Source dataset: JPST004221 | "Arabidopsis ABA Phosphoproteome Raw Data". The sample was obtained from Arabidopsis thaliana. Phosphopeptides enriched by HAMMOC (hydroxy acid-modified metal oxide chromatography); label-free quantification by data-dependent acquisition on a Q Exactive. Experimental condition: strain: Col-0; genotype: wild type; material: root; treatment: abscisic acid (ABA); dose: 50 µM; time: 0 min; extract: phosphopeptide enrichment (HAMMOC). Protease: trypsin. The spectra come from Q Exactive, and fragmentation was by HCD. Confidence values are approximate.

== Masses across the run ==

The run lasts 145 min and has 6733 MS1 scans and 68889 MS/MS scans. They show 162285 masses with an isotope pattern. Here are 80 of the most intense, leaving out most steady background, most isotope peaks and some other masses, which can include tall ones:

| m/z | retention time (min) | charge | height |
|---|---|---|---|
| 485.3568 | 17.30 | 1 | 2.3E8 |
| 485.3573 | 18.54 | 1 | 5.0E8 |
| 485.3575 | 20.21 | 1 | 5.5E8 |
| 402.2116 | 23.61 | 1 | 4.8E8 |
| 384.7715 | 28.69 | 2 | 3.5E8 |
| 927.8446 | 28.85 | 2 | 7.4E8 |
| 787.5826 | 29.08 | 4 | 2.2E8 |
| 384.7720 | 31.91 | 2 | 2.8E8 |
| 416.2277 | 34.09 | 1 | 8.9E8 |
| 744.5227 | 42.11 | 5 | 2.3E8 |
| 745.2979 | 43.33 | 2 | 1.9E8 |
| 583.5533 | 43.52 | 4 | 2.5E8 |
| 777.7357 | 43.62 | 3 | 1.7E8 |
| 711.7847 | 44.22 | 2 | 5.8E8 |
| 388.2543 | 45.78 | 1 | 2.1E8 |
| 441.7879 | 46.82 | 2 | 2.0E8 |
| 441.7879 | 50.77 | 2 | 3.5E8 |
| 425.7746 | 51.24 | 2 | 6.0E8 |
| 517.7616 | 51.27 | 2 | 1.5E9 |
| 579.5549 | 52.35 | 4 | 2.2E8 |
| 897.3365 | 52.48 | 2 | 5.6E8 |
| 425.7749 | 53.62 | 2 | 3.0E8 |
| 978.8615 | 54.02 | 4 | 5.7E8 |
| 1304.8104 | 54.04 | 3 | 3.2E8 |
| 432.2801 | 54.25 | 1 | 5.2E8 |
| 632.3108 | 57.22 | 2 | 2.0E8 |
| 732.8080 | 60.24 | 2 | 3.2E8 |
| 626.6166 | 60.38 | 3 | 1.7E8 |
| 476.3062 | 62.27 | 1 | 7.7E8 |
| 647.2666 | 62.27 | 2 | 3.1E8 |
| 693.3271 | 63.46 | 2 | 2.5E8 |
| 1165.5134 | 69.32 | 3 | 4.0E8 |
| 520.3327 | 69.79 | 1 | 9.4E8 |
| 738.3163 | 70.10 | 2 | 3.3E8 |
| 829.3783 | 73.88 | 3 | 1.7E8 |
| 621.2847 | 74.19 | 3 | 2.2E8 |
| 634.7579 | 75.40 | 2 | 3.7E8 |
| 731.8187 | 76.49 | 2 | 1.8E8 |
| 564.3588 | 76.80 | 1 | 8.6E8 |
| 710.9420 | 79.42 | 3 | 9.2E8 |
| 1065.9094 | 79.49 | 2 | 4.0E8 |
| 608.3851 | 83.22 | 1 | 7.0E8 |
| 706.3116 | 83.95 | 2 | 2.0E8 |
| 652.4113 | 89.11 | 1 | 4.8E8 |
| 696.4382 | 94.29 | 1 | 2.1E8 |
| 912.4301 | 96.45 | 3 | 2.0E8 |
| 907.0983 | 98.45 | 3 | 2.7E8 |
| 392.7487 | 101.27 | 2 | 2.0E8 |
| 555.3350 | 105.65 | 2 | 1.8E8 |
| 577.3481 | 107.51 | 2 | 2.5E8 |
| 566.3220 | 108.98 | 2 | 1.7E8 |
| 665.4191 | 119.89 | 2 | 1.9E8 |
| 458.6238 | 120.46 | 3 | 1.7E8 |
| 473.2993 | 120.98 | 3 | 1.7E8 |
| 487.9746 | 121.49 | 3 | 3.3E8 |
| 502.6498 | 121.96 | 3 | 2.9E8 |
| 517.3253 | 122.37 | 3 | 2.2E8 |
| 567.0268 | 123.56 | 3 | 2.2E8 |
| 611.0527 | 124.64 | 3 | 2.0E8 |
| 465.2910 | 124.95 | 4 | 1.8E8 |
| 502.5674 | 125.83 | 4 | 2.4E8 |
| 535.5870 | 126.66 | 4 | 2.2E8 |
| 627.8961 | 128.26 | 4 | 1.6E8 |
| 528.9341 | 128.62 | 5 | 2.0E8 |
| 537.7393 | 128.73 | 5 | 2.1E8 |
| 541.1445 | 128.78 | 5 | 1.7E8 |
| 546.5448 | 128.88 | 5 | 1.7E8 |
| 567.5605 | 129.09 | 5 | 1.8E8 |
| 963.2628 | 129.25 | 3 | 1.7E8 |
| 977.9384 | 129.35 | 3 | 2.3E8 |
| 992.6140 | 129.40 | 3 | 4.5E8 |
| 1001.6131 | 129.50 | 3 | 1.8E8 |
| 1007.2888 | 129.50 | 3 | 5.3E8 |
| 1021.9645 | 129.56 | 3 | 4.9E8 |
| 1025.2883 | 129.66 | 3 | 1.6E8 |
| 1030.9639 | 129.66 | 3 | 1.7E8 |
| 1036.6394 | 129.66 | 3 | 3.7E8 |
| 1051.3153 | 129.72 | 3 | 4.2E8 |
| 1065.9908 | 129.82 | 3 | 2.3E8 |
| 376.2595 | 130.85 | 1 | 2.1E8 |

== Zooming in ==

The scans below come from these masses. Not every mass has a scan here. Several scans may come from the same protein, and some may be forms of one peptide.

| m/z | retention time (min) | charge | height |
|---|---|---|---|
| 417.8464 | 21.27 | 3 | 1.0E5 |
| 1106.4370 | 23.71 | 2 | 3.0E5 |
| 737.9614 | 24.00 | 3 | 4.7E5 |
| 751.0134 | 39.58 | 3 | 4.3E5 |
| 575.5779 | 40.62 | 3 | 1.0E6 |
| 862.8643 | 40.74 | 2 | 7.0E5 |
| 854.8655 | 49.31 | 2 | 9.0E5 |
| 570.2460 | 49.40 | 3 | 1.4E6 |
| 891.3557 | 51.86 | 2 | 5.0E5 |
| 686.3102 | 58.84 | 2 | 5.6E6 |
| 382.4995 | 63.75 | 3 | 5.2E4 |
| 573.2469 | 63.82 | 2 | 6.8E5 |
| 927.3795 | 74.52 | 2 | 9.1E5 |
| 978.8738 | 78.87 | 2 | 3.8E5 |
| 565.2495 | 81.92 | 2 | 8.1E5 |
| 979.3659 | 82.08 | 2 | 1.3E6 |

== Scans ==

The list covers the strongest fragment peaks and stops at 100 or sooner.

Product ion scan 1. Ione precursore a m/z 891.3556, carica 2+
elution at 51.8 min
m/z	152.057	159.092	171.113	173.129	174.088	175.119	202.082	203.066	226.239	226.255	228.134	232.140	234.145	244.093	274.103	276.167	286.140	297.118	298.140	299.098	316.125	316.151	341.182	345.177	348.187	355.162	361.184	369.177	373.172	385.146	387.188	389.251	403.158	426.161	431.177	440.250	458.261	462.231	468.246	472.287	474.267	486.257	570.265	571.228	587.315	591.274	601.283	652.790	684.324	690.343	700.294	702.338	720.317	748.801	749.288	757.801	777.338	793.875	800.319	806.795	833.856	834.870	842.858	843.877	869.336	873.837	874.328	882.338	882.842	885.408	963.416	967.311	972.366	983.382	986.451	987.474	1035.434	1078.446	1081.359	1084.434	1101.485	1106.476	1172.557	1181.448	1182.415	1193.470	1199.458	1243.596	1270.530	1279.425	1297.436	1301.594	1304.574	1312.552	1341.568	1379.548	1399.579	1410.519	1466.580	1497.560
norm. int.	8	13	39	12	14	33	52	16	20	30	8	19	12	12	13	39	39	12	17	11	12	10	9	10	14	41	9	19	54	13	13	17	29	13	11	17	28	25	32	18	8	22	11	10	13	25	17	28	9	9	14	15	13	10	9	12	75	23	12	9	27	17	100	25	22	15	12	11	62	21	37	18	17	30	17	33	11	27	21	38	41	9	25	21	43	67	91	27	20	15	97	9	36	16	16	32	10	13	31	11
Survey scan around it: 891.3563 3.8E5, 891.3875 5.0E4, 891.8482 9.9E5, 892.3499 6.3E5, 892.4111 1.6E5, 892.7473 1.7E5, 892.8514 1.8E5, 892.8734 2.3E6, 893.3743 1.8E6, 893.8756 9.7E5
Identified fragments: 234.145: y2, 348.187: y3, 462.231: y4, 591.274: y5, 720.317: y6, 777.338: y7, 963.416: y8, 1078.446: y9, 1193.470: y10, 1379.548: y11, 1466.580: y12, 202.082: b2, 316.125: b3, 403.158: b4, 299.098: b3-NH3, 385.146: b4-H2O, 571.228: b5-H2O, 174.088: a2, 882.842: precursor-NH3++, 159.092: immonium W
Sequence: NSNSWDDWGEENNSK
Estimated probability: 0.99

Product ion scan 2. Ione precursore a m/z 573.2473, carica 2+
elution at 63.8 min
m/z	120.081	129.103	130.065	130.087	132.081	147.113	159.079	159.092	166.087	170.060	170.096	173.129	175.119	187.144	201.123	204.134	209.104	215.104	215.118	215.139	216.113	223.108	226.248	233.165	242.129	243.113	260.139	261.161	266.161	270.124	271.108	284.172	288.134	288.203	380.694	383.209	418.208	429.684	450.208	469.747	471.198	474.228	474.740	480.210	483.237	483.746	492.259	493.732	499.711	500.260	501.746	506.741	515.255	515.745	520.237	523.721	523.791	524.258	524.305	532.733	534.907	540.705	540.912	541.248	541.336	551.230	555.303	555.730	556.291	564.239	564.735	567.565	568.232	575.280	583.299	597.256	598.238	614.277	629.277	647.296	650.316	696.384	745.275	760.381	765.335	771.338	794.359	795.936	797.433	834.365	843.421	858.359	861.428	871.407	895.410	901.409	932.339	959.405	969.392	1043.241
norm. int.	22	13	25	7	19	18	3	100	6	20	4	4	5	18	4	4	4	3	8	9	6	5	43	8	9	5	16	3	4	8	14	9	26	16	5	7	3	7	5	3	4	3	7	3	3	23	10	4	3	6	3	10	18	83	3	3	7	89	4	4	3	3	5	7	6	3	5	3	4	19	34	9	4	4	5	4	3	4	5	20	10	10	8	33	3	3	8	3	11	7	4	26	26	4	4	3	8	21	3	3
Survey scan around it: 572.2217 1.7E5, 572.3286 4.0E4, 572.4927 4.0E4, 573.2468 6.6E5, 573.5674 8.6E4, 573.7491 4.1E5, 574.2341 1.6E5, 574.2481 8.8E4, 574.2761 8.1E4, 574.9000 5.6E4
Identified fragments: 147.113: y1, 284.172: y2, 598.238: y4, 745.275: y5, 858.359: y6, 429.684: y6++, 959.405: y7, 480.210: y7++, 288.134: b2, 129.103: y1-H2O, 130.087: y1-NH3, 266.161: y2-H2O, 500.260: y4-H3PO4, 647.296: y5-H3PO4, 760.381: y6-H3PO4, 794.359: y6-CH4SO, 380.694: y6-H3PO4++, 861.428: y7-H3PO4, 895.410: y7-CH4SO, 471.198: y7-H2O++, 270.124: b2-H2O, 383.209: b3-H2O, 901.409: b7-H3PO4, 260.139: a2, 524.258: precursor-H3PO4++, 541.248: precursor-CH4SO++, 564.239: precursor-H2O++, 564.735: precursor-NH3++, 187.144: internal-TL-CO, 215.139: internal-TL, 120.081: immonium F, 159.092: immonium W
Sequence: WTLM(ox)S(ph)FHK
Estimated probability: 0.99

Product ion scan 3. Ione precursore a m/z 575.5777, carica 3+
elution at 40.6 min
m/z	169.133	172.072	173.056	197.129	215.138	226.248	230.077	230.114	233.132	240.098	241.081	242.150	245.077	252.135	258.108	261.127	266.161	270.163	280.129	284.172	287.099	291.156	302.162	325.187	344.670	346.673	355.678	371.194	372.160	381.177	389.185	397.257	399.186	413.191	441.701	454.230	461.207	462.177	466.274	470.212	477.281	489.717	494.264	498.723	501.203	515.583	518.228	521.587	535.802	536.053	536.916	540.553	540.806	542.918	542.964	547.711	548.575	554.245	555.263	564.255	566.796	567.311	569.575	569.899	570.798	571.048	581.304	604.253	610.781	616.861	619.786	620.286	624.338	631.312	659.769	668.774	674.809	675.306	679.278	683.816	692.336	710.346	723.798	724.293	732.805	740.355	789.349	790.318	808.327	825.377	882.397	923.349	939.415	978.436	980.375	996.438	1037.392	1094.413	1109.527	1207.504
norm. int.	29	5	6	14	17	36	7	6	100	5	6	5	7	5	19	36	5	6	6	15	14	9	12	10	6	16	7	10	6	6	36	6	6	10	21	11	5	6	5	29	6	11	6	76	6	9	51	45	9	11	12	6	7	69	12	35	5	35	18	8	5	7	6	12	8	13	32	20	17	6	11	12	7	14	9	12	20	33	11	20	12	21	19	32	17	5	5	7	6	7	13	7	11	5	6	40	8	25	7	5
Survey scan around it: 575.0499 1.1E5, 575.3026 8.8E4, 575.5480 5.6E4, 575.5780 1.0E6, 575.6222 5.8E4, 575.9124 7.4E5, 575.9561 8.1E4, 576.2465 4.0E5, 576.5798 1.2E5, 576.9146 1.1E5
Identified fragments: 284.172: y2, 397.257: y3, 564.255: y4, 679.278: y5, 808.327: y6, 923.349: y7, 462.177: y7++, 980.375: y8, 1037.392: y9, 1094.413: y10, 547.711: y10++, 1207.504: y11, 604.253: y11++, 668.774: y12++, 732.805: y13++, 789.349: y14++, 261.127: b2, 389.185: b3, 518.228: b4, 631.312: b5, 266.161: y2-H2O, 466.274: y4-H3PO4, 581.304: y5-H3PO4, 291.156: y5-H3PO4++, 710.346: y6-H3PO4, 790.318: y6-H2O, 355.678: y6-H3PO4++, 825.377: y7-H3PO4, 413.191: y7-H3PO4++, 882.397: y8-H3PO4, 441.701: y8-H3PO4++, 939.415: y9-H3PO4, 470.212: y9-H3PO4++, 996.438: y10-H3PO4, 498.723: y10-H3PO4++, 1109.527: y11-H3PO4, 555.263: y11-H3PO4++, 619.786: y12-H3PO4++, 659.769: y12-H2O++, 683.816: y13-H3PO4++, 723.798: y13-H2O++, 724.293: y13-NH3++, 740.355: y14-H3PO4++, 197.129: b2-CH4SO, 325.187: b3-CH4SO, 372.160: b3-NH3, 454.230: b4-CH4SO, 501.203: b4-NH3, 567.311: b5-CH4SO, 624.338: b6-CH4SO, 233.132: a2, 542.918: precursor-H3PO4+++, 554.245: precursor-CH4SO+++, 569.575: precursor-H2O+++, 569.899: precursor-NH3+++, 172.072: internal-GGG, 173.056: internal-GD, 230.077: internal-GGD, 230.114: internal-QE-CO, 240.098: internal-QE-H2O, 242.150: internal-LQ, 245.077: internal-DE, 258.108: internal-QE, 287.099: internal-GGGD, 371.194: internal-LQE, 620.286: y12-H3PO4++ 13C
Sequence: M(ox)LQEIGGGDEDS(ph)LHK
Estimated probability: 0.99

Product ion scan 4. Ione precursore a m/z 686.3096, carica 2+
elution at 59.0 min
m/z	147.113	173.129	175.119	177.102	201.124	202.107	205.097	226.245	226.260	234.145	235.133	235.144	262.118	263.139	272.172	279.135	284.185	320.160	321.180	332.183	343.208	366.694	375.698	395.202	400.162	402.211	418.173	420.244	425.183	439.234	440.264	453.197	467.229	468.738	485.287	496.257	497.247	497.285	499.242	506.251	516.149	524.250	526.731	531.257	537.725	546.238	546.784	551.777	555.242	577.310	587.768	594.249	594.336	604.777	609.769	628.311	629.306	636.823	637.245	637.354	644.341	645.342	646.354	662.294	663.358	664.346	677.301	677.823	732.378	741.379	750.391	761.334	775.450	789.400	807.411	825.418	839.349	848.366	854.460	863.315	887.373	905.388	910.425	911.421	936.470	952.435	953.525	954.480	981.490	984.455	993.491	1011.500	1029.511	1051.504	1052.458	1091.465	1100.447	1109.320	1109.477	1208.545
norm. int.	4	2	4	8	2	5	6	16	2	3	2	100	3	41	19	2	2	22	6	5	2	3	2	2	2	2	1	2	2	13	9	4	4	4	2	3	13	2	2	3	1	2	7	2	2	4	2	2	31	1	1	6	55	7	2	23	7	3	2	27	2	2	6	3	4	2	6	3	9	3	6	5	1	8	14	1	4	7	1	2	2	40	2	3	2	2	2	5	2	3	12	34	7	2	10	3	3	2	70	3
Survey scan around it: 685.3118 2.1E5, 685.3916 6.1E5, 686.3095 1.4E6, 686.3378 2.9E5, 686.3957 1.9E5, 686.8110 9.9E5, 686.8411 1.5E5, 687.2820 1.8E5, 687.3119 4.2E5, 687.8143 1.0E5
Identified fragments: 175.119: y1, 272.172: y2, 343.208: y3, 440.264: y4, 497.285: y5, 594.336: y6, 761.334: y7, 848.366: y8, 905.388: y9, 453.197: y9++, 1052.458: y10, 526.731: y10++, 1109.477: y11, 555.242: y11++, 1208.545: y12, 604.777: y12++, 263.139: b2, 320.160: b3, 467.229: b4, 524.250: b5, 1100.447: b11, 577.310: y6-NH3, 663.358: y7-H3PO4, 332.183: y7-H3PO4++, 750.391: y8-H3PO4, 375.698: y8-H3PO4++, 807.411: y9-H3PO4, 887.373: y9-H2O, 954.480: y10-H3PO4, 1011.500: y11-H3PO4, 1091.465: y11-H2O, 506.251: y11-H3PO4++, 546.238: y11-H2O++, 235.144: a2, 439.234: a4, 496.257: a5, 677.301: precursor-H2O++, 177.102: internal-GF-CO, 205.097: internal-GF, 262.118: internal-GFG
Sequence: YVGFGSS(ph)PGPAPR
Estimated probability: 0.99

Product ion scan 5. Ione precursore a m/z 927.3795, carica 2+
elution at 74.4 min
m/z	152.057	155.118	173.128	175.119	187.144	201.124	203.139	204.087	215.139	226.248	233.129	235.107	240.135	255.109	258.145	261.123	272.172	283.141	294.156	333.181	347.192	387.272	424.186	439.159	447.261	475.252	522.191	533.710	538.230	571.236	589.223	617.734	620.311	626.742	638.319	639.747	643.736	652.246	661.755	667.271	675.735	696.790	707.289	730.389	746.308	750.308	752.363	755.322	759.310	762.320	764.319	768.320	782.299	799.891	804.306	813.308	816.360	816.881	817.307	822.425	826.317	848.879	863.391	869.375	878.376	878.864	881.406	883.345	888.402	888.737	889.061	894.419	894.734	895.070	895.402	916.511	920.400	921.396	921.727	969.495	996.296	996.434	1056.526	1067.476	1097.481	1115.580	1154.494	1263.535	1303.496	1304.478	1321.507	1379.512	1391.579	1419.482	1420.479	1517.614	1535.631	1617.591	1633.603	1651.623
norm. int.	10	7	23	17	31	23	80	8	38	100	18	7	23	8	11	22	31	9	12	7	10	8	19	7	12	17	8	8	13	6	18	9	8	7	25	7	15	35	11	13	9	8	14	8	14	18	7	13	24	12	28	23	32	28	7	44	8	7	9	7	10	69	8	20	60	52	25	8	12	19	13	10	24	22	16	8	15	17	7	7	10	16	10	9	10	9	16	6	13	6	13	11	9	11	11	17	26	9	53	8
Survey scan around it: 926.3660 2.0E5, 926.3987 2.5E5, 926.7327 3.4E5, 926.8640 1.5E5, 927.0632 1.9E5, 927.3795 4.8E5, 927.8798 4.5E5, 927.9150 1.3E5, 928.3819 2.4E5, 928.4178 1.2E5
Identified fragments: 203.139: y2, 347.192: y4, 215.139: b2, 475.252: b4, 638.319: b5, 752.363: b6, 881.406: b7, 996.434: b8, 1097.481: b9, 1379.512: b11, 1651.623: b14, 620.311: b5-H2O, 863.391: b7-H2O, 1633.603: b14-H2O, 187.144: a2, 447.261: a4, 240.135: internal-GSI-H2O, 258.145: internal-GSI, 424.186: internal-PYY, 538.230: internal-PYYN, 667.271: internal-PYYNE, 782.299: internal-PYYNED
Sequence: LTPYYNEDTS(ph)DQGSIA
Estimated probability: 0.95

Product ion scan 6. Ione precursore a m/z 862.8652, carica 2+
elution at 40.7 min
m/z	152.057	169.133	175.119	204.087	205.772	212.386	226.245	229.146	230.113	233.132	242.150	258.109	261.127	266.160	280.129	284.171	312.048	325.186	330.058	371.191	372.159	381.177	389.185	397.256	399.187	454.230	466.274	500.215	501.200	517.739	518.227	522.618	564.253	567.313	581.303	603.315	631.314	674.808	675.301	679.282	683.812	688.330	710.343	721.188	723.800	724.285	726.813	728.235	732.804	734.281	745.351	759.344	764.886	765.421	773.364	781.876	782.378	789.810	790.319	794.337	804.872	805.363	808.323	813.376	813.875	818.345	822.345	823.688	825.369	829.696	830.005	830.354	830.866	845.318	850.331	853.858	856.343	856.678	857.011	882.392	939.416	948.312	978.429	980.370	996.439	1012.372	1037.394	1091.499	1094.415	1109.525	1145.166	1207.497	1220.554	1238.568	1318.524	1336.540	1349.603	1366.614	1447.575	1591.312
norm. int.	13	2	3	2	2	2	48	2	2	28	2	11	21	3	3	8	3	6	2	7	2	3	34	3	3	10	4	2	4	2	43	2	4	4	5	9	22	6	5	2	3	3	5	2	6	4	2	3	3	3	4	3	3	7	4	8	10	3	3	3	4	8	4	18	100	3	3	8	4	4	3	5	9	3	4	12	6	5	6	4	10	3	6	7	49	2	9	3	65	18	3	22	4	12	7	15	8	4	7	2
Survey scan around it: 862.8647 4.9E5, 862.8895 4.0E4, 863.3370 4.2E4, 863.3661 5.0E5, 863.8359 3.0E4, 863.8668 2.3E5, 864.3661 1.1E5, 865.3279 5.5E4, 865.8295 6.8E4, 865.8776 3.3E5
The same neutral mass as scan 3, at another charge and at about the same time. Shared peaks include scan 3's y4, y5, y6, y8, y9, y10, y11 and y13++.
Identified fragments: 284.171: y2, 397.256: y3, 564.253: y4, 679.282: y5, 808.323: y6, 980.370: y8, 1037.394: y9, 1094.415: y10, 1207.497: y11, 1336.540: y12, 732.804: y13++, 261.127: b2, 389.185: b3, 518.227: b4, 631.314: b5, 688.330: b6, 745.351: b7, 789.810: b14++, 266.160: y2-H2O, 466.274: y4-H3PO4, 581.303: y5-H3PO4, 710.343: y6-H3PO4, 790.319: y6-H2O, 825.369: y7-H3PO4, 882.392: y8-H3PO4, 939.416: y9-H3PO4, 996.439: y10-H3PO4, 1109.525: y11-H3PO4, 1238.568: y12-H3PO4, 1318.524: y12-H2O, 1366.614: y13-H3PO4, 1447.575: y13-NH3, 683.812: y13-H3PO4++, 723.800: y13-H2O++, 724.285: y13-NH3++, 325.186: b3-CH4SO, 372.159: b3-NH3, 454.230: b4-CH4SO, 500.215: b4-H2O, 501.200: b4-NH3, 567.313: b5-CH4SO, 233.132: a2, 603.315: a5, 813.875: precursor-H3PO4++, 830.866: precursor-CH4SO++, 853.858: precursor-H2O++, 230.113: internal-QE-CO, 242.150: internal-LQ, 258.109: internal-QE, 371.191: internal-LQE
Sequence: M(ox)LQEIGGGDEDS(ph)LHK
Estimated probability: 0.99

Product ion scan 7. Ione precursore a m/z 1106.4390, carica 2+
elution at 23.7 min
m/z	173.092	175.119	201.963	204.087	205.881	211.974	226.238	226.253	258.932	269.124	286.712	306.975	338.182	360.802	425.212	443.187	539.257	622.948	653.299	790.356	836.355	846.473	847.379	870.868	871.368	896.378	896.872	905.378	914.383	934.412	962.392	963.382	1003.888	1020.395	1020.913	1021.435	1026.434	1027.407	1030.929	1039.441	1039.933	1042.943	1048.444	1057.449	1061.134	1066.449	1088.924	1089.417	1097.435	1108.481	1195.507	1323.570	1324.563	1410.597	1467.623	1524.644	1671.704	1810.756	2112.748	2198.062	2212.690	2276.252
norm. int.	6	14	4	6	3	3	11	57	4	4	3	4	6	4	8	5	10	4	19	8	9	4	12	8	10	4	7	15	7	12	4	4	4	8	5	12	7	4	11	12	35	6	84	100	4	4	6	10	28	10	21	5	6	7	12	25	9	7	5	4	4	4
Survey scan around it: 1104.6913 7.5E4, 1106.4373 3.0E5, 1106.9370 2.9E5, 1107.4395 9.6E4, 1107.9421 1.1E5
Identified fragments: 175.119: y1, 338.182: y2, 425.212: y3, 539.257: y4, 653.299: y5, 790.356: y6, 847.379: y7, 934.412: y8, 1021.435: y9, 1108.481: y10, 1195.507: y11, 1323.570: y12, 1410.597: y13, 1467.623: y14, 1524.644: y15, 1671.704: y16, 836.355: y16++, 963.382: y18++, 1020.395: y19++, 173.092: b2, 870.868: y17-H3PO4++, 914.383: y18-H3PO4++, 269.124: b3-H2O, 443.187: b5-H3PO4, 1057.449: precursor-H3PO4++, 1097.435: precursor-H2O++, 871.368: y17-H3PO4++ 13C, 1324.563: y12 13C
Sequence: TANSS(ph)FGGSQSSSSGHNNSYR
Estimated probability: 0.90
Other possibilities: TANS(ph)SFGGSQSSSSGHNNSYR [0.10]
The fragments leave the site open.

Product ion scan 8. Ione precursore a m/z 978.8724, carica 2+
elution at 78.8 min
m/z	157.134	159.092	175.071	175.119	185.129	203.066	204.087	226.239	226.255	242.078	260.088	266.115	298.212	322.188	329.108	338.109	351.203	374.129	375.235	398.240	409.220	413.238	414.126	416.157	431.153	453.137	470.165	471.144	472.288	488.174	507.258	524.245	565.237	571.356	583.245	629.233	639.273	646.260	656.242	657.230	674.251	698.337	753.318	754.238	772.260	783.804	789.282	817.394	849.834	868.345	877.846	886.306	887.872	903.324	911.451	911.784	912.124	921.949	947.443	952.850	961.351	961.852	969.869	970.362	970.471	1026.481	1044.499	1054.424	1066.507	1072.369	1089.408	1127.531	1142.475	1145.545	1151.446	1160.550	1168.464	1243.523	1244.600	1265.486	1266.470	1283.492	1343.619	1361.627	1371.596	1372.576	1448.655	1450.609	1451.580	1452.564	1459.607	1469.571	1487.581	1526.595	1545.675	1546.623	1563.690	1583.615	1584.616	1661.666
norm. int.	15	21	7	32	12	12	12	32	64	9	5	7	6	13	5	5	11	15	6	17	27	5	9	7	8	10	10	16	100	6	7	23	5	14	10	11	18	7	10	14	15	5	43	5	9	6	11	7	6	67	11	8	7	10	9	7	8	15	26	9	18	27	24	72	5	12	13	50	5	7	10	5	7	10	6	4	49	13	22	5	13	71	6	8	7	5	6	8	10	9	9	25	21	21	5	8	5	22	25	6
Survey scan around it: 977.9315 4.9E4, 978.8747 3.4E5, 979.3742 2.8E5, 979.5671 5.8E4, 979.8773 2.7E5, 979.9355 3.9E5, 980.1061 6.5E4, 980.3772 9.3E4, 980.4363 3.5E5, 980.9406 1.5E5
Identified fragments: 175.119: y1, 322.188: y2, 409.220: y3, 524.245: y4, 639.273: y5, 753.318: y6, 868.345: y7, 1054.424: y8, 1168.464: y9, 1283.492: y10, 1469.571: y11, 1526.595: y12, 1583.615: y13, 877.846: y15++, 203.066: b2, 260.088: b3, 374.129: b4, 431.153: b5, 488.174: b6, 674.251: b7, 789.282: b8, 903.324: b9, 1089.408: b10, 1151.446: y9-NH3, 1265.486: y10-H2O, 1266.470: y10-NH3, 783.804: y13-NH3++, 242.078: b3-H2O, 414.126: b5-NH3, 470.165: b6-H2O, 471.144: b6-NH3, 656.242: b7-H2O, 657.230: b7-NH3, 772.260: b8-NH3, 1072.369: b10-NH3, 175.071: a2, 646.260: a7, 969.869: precursor-H2O++, 970.362: precursor-NH3++, 416.157: internal-WDN, 159.092: immonium W, 1584.616: y13 13C
Sequence: DSGNGGWDNWDNDDSFR
Estimated probability: 0.99

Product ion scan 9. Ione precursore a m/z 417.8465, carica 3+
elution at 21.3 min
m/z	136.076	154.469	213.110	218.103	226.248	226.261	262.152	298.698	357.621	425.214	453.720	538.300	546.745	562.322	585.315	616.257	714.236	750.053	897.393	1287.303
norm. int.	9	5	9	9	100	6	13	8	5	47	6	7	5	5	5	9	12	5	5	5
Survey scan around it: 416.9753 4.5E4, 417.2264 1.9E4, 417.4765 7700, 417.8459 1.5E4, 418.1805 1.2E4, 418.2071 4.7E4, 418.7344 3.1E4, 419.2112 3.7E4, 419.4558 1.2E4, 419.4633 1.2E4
Identified fragments: 262.152: y2, 425.214: y3, 213.110: y3++, 538.300: y4, 714.236: b6, 357.621: b6++, 616.257: b6-H3PO4, 136.076: immonium Y
Sequence: S(ph)KSSEDIYSR
Estimated probability: 0.30
Other possibilities: SKS(ph)SEDIYSR [0.30]; SKSS(ph)EDIYSR [0.30]
The fragments leave the site open.

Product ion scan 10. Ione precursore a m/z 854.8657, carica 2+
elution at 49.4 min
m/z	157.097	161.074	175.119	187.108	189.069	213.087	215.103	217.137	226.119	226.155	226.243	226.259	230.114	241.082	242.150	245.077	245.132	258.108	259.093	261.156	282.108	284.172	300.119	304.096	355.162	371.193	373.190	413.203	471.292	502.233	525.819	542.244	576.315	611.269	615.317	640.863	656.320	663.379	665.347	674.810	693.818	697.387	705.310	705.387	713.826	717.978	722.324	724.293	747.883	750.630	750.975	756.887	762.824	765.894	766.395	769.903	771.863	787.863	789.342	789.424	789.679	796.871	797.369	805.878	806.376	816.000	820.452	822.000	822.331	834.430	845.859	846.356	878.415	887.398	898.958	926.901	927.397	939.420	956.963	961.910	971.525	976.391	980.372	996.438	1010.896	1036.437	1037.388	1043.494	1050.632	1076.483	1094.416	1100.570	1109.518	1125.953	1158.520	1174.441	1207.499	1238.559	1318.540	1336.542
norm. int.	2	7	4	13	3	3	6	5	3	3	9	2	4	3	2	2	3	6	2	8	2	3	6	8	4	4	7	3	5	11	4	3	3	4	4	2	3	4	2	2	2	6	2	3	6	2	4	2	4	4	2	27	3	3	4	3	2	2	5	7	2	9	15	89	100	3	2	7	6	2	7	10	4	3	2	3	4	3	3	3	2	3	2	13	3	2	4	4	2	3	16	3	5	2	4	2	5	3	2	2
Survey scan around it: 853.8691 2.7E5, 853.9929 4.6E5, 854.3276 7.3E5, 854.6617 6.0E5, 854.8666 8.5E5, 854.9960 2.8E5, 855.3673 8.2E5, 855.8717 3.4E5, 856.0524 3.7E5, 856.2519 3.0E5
Against scan 3, the neutral mass is about 15.99 Da lighter. Shared peaks include that scan's y2, y8, y9, y10, y11 and y14++. Shifted by that mass: that scan's b2 to 245.132, b3 to 373.190, b4 to 502.233, b5 to 615.317.
Identified fragments: 284.172: y2, 980.372: y8, 1037.388: y9, 1094.416: y10, 1207.499: y11, 1336.542: y12, 789.342: y14++, 245.132: b2, 373.190: b3, 502.233: b4, 615.317: b5, 939.420: y9-H3PO4, 996.438: y10-H3PO4, 1109.518: y11-H3PO4, 1238.559: y12-H3PO4, 1318.540: y12-H2O, 724.293: y13-NH3++, 217.137: a2, 805.878: precursor-H3PO4++, 845.859: precursor-H2O++, 846.356: precursor-NH3++, 371.193: internal-LQE, 806.376: precursor-H3PO4++ 13C
Sequence: MLQEIGGGDEDS(ph)LHK
Estimated probability: 0.99

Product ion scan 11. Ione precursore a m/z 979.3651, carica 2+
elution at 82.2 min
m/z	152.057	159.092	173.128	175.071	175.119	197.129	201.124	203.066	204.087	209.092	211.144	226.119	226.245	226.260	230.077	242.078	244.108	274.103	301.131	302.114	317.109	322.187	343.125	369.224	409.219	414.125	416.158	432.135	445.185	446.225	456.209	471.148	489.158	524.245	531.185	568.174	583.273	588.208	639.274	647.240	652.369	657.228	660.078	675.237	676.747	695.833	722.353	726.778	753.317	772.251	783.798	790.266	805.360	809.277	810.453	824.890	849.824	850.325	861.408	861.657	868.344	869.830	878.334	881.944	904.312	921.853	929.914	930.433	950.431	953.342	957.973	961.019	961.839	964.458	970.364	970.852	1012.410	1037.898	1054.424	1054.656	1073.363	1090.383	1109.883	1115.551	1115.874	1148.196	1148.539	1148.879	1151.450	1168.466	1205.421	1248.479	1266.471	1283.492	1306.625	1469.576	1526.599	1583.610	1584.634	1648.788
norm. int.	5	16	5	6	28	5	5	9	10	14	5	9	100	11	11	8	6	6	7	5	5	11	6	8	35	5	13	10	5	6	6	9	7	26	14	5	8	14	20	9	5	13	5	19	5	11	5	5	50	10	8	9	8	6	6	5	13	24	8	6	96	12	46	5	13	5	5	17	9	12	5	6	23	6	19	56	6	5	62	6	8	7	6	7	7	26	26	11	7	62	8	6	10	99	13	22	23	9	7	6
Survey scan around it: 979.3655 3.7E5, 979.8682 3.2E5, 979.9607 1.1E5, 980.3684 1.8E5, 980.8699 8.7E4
Relative to scan 8, this peptide measures about 0.99 Da heavier. Recurring here: scan 8's y6, y7, y8, y9, y10, y11, y12 and y13. Moved by the same mass: that scan's b5 to 432.135, b6 to 489.158, b7 to 675.237, b8 to 790.266, b9 to 904.312.
Identified fragments: 175.119: y1, 322.187: y2, 409.219: y3, 524.245: y4, 639.274: y5, 753.317: y6, 868.344: y7, 1054.424: y8, 1168.466: y9, 1283.492: y10, 1469.576: y11, 1526.599: y12, 1583.610: y13, 849.824: y14++, 878.334: y15++, 921.853: y16++, 203.066: b2, 432.135: b5, 489.158: b6, 675.237: b7, 790.266: b8, 904.312: b9, 1090.383: b10, 1205.421: b11, 850.325: y7-H2O, 1266.471: y10-NH3, 726.778: y11-NH3++, 783.798: y13-NH3++, 869.830: y15-NH3++, 242.078: b3-H2O, 414.125: b5-H2O, 471.148: b6-H2O, 657.228: b7-H2O, 772.251: b8-H2O, 1073.363: b10-NH3, 175.071: a2, 647.240: a7, 970.364: precursor-H2O++, 970.852: precursor-NH3++, 230.077: internal-DN, 244.108: internal-GW, 301.131: internal-NW, 302.114: internal-WD, 317.109: internal-SGN(deam)G, 416.158: internal-WDN, 531.185: internal-DNWD, 159.092: immonium W
Sequence: DSGN(deam)GGWDNWDNDDSFR
Estimated probability: 0.99

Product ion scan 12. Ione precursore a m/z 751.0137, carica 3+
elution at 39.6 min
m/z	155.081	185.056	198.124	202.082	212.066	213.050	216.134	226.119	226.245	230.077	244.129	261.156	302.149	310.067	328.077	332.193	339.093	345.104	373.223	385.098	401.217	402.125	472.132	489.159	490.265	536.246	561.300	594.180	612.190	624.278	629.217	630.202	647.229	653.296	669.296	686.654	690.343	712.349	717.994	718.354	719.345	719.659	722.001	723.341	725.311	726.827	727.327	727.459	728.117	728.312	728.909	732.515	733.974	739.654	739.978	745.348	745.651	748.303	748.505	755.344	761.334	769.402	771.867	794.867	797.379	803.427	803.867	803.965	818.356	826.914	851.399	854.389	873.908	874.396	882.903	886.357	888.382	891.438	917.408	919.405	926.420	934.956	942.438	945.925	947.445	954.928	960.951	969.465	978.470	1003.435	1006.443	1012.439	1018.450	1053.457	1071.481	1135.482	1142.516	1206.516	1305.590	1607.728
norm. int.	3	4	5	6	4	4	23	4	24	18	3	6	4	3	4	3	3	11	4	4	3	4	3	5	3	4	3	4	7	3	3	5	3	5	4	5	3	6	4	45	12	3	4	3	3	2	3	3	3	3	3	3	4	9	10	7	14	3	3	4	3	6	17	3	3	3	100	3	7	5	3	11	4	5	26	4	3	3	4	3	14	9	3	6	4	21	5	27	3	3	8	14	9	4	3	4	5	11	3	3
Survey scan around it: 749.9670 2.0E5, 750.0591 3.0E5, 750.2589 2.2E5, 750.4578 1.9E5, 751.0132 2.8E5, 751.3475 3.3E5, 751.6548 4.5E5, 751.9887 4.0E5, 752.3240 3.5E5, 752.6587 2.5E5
Identified fragments: 261.156: y2, 332.193: y3, 490.265: y5, 561.300: y6, 690.343: y7, 803.427: y8, 769.402: y14++, 826.914: y15++, 891.438: y16++, 934.956: y17++, 1018.450: y18++, 722.001: y19+++, 216.134: b2, 244.129: y2-NH3, 969.465: y18-H3PO4++, 198.124: b2-H2O, 718.354: precursor-H3PO4+++
Sequence: SKS(ph)SEDIYSRSQLEASAANK
Estimated probability: 0.80
Other possibilities: SKSS(ph)EDIYSRSQLEASAANK [0.10]; S(ph)KSSEDIYSRSQLEASAANK [0.10]
The fragments leave the site open.

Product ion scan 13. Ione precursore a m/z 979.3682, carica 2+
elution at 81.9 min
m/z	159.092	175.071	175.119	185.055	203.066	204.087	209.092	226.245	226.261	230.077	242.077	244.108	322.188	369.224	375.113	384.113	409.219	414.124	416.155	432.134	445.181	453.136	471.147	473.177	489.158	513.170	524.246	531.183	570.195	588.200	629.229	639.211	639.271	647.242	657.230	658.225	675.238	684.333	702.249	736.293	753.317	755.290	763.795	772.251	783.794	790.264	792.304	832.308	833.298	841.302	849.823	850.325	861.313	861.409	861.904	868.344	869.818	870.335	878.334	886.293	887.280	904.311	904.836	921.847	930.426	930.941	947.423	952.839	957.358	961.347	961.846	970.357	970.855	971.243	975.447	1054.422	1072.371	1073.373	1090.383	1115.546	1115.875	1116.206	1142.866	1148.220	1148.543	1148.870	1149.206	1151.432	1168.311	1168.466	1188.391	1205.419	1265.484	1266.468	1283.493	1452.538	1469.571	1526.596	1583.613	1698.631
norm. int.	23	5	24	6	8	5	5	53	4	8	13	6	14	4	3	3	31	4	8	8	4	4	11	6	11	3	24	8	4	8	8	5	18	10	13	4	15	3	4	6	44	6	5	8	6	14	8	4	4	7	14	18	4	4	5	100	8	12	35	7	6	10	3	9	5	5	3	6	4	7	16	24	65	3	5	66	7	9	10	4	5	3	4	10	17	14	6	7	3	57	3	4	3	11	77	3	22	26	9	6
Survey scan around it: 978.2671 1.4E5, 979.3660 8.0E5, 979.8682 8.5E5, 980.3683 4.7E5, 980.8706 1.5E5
The same precursor as scan 11 and at about the same time. Recurring here: scan 11's y9, y10, y11, y12, y13, y14++, y15++ and y16++.
Identified fragments: 175.119: y1, 322.188: y2, 409.219: y3, 524.246: y4, 639.271: y5, 753.317: y6, 868.344: y7, 1054.422: y8, 1168.466: y9, 1283.493: y10, 1469.571: y11, 1526.596: y12, 763.795: y12++, 1583.613: y13, 792.304: y13++, 1698.631: y14, 849.823: y14++, 878.334: y15++, 921.847: y16++, 203.066: b2, 375.113: b4, 432.134: b5, 489.158: b6, 675.238: b7, 790.264: b8, 904.311: b9, 1090.383: b10, 1205.419: b11, 736.293: y6-NH3, 850.325: y7-H2O, 1151.432: y9-NH3, 1265.484: y10-H2O, 1266.468: y10-NH3, 1452.538: y11-NH3, 755.290: y12-NH3++, 783.794: y13-NH3++, 841.302: y14-NH3++, 869.818: y15-NH3++, 185.055: b2-H2O, 242.077: b3-H2O, 414.124: b5-H2O, 471.147: b6-H2O, 657.230: b7-H2O, 772.251: b8-H2O, 886.293: b9-H2O, 887.280: b9-NH3, 1072.371: b10-H2O, 1188.391: b11-NH3, 175.071: a2, 647.242: a7, 970.357: precursor-H2O++, 970.855: precursor-NH3++, 230.077: internal-DN, 244.108: internal-GW, 416.155: internal-WDN, 473.177: internal-GWDN, 531.183: internal-DNWD, 159.092: immonium W, 1073.373: b10-H2O 13C
Sequence: DSGN(deam)GGWDNWDNDDSFR
Estimated probability: 0.99

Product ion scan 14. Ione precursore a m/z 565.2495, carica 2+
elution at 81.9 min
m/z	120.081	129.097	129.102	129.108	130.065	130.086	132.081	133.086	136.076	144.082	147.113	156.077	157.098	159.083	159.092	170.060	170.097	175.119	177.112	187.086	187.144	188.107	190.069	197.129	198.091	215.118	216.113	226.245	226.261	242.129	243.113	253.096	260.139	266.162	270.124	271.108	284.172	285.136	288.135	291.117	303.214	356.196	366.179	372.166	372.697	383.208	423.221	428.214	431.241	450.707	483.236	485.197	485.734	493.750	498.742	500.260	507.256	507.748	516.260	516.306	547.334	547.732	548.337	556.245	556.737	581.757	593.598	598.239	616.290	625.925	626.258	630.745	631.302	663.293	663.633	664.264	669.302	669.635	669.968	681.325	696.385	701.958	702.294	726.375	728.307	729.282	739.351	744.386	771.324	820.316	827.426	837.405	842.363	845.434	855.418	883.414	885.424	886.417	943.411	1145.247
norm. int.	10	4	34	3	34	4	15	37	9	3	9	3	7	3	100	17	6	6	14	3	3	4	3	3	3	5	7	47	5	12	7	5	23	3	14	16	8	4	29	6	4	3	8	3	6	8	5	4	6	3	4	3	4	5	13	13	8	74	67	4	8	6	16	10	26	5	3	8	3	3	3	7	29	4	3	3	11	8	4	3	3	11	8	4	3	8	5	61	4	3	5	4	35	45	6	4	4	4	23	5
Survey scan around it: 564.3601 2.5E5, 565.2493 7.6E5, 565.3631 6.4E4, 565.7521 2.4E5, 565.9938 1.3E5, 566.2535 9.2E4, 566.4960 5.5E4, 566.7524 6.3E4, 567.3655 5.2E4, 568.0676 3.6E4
Compared with scan 2, the neutral mass is about 16.00 Da lighter. Recurring here: scan 2's b2, y1, y2 and y4. Moved by the same mass: scan 2's y5 to 729.282, y6 to 842.363, y7 to 943.411.
Identified fragments: 147.113: y1, 284.172: y2, 431.241: y3, 598.239: y4, 729.282: y5, 842.363: y6, 943.411: y7, 288.135: b2, 129.102: y1-H2O, 130.086: y1-NH3, 266.162: y2-H2O, 500.260: y4-H3PO4, 631.302: y5-H3PO4, 744.386: y6-H3PO4, 372.697: y6-H3PO4++, 845.434: y7-H3PO4, 423.221: y7-H3PO4++, 270.124: b2-H2O, 383.208: b3-H2O, 260.139: a2, 516.260: precursor-H3PO4++, 556.245: precursor-H2O++, 556.737: precursor-NH3++, 285.136: internal-FH, 120.081: immonium F, 159.092: immonium W
Sequence: WTLMS(ph)FHK
Estimated probability: 0.99

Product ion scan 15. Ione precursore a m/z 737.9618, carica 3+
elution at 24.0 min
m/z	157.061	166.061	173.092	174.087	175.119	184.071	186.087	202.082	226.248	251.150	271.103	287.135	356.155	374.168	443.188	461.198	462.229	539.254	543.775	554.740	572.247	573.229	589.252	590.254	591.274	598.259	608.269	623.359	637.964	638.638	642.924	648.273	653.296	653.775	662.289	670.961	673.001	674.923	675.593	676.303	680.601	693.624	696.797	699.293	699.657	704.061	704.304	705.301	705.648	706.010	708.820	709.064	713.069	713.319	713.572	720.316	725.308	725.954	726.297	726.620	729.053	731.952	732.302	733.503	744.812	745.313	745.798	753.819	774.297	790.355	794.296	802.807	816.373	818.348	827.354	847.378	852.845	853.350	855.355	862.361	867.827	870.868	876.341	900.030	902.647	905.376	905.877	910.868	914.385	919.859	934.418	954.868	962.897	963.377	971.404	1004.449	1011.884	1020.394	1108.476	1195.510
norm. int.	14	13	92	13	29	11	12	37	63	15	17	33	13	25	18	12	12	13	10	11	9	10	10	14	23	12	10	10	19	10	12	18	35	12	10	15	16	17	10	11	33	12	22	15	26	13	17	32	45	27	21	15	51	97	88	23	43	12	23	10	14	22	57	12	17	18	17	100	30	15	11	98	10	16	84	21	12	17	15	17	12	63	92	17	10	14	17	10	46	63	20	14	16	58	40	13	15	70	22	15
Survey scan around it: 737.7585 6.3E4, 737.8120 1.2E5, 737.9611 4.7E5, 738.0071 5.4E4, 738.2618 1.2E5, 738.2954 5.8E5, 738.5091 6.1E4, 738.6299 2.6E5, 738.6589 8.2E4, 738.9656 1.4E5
The same neutral mass as scan 7, at another charge and at about the same time. A modification may sit on another residue here, which would move the fragments between the two sites. Shared peaks include that scan's y5, y6, y7, y8, y10, y11, y18++ and y19++.
Identified fragments: 175.119: y1, 539.254: y4, 653.296: y5, 790.355: y6, 847.378: y7, 934.418: y8, 1108.476: y10, 554.740: y10++, 1195.510: y11, 598.259: y11++, 662.289: y12++, 774.297: y14++, 802.807: y15++, 876.341: y16++, 919.859: y17++, 963.377: y18++, 1020.394: y19++, 680.601: y19+++, 173.092: b2, 287.135: b3, 374.168: b4, 461.198: b5, 608.269: b6, 589.252: y11-H2O++, 653.775: y12-NH3++, 696.797: y13-H3PO4++, 725.308: y14-H3PO4++, 753.819: y15-H3PO4++, 794.296: y15-NH3++, 827.354: y16-H3PO4++, 867.827: y16-NH3++, 870.868: y17-H3PO4++, 914.385: y18-H3PO4++, 954.868: y18-NH3++, 971.404: y19-H3PO4++, 1011.884: y19-NH3++, 356.155: b4-H2O, 443.188: b5-H2O, 590.254: b6-H2O, 704.304: b8-H2O, 705.301: precursor-H3PO4+++, 731.952: precursor-H2O+++, 174.087: internal-NS-CO, 184.071: internal-NS-H2O, 186.087: internal-AN, 202.082: internal-NS
Sequence: TANSSFGGS(ph)QSSSSGHNNSYR
Estimated probability: 0.98

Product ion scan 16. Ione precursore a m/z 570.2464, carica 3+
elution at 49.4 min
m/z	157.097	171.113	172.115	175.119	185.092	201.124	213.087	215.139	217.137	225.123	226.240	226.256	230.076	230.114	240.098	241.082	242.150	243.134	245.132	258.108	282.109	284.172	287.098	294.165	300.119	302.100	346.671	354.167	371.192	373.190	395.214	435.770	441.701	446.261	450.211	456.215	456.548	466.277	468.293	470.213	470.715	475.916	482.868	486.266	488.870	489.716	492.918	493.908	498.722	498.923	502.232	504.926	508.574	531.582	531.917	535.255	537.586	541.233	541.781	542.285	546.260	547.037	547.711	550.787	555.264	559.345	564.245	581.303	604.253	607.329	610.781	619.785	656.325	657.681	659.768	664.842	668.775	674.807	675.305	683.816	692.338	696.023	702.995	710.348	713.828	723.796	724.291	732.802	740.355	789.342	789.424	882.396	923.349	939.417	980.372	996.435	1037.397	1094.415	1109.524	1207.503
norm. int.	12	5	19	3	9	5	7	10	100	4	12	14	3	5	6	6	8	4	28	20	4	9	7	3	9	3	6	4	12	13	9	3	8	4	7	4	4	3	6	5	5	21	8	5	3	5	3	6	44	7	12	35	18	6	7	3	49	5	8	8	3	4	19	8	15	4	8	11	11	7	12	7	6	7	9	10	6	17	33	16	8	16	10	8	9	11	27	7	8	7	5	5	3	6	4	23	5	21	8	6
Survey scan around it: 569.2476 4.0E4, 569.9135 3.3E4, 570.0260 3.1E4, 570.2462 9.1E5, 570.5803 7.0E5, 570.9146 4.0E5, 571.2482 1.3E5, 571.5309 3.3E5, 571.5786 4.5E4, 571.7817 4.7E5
The same neutral mass as scan 10, in a different charge state and at about the same time. Recurring here: scan 10's b3, b4, y2, y8, y9, y10, y11 and y14++.
Identified fragments: 284.172: y2, 923.349: y7, 980.372: y8, 1037.397: y9, 1094.415: y10, 547.711: y10++, 1207.503: y11, 604.253: y11++, 668.775: y12++, 732.802: y13++, 488.870: y13+++, 789.342: y14++, 245.132: b2, 373.190: b3, 502.232: b4, 466.277: y4-H3PO4, 581.303: y5-H3PO4, 710.348: y6-H3PO4, 882.396: y8-H3PO4, 441.701: y8-H3PO4++, 939.417: y9-H3PO4, 470.213: y9-H3PO4++, 996.435: y10-H3PO4, 498.722: y10-H3PO4++, 1109.524: y11-H3PO4, 555.264: y11-H3PO4++, 619.785: y12-H3PO4++, 659.768: y12-H2O++, 683.816: y13-H3PO4++, 723.796: y13-H2O++, 724.291: y13-NH3++, 740.355: y14-H3PO4++, 217.137: a2, 537.586: precursor-H3PO4+++, 171.113: internal-IG, 215.139: internal-EI-CO, 225.123: internal-EI-H2O, 230.076: internal-GGD, 230.114: internal-QE-CO, 240.098: internal-QE-H2O, 242.150: internal-LQ, 243.134: internal-EI, 258.108: internal-QE, 287.098: internal-GGGD, 302.100: internal-GDE, 371.192: internal-LQE, 470.715: y9-H3PO4++ 13C
Sequence: MLQEIGGGDEDS(ph)LHK
Estimated probability: 0.99

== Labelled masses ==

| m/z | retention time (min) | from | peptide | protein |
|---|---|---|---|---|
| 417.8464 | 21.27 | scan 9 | S(ph)KSSEDIYSR (site uncertain) | AGD7 |
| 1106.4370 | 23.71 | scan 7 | TANSS(ph)FGGSQSSSSGHNNSYR (site uncertain) | AGD7 |
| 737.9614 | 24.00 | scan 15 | TANSSFGGS(ph)QSSSSGHNNSYR | AGD7 |
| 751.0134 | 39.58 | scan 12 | SKS(ph)SEDIYSRSQLEASAANK (site uncertain) | AGD7 |
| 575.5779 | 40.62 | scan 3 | M(ox)LQEIGGGDEDS(ph)LHK | HSL1 |
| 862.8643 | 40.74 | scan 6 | M(ox)LQEIGGGDEDS(ph)LHK | HSL1 |
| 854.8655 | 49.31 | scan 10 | MLQEIGGGDEDS(ph)LHK | HSL1 |
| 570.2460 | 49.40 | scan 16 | MLQEIGGGDEDS(ph)LHK | HSL1 |
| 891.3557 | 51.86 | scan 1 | NSNSWDDWGEENNSK | AGD7 |
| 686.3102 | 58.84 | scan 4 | YVGFGSS(ph)PGPAPR | AGD7 |
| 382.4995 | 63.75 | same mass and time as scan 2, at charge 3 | WTLM(ox)S(ph)FHK | HSL1 |
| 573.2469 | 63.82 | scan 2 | WTLM(ox)S(ph)FHK | HSL1 |
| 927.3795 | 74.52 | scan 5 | LTPYYNEDTS(ph)DQGSIA | HSL1 |
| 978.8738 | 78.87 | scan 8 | DSGNGGWDNWDNDDSFR | AGD7 |
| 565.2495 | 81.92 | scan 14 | WTLMS(ph)FHK | HSL1 |
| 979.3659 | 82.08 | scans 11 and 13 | DSGN(deam)GGWDNWDNDDSFR | AGD7 |

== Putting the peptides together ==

- Scans 1, 4, 7, 8, 9, 11, 12, 13 and 15: 6 peptides of ADP-ribosylation factor GTPase-activating protein AGD7 (AGD7, O80925). These scans cover residues 148-164, 189-208, 234-246 and 363-398 of its 456 residues.
- Scans 2, 3, 5, 6, 10, 14 and 16: 3 peptides of Receptor-like protein kinase HSL1 (HSL1, Q9SGP2). These scans cover residues 657-664, 958-972 and 981-996 of its 996 residues.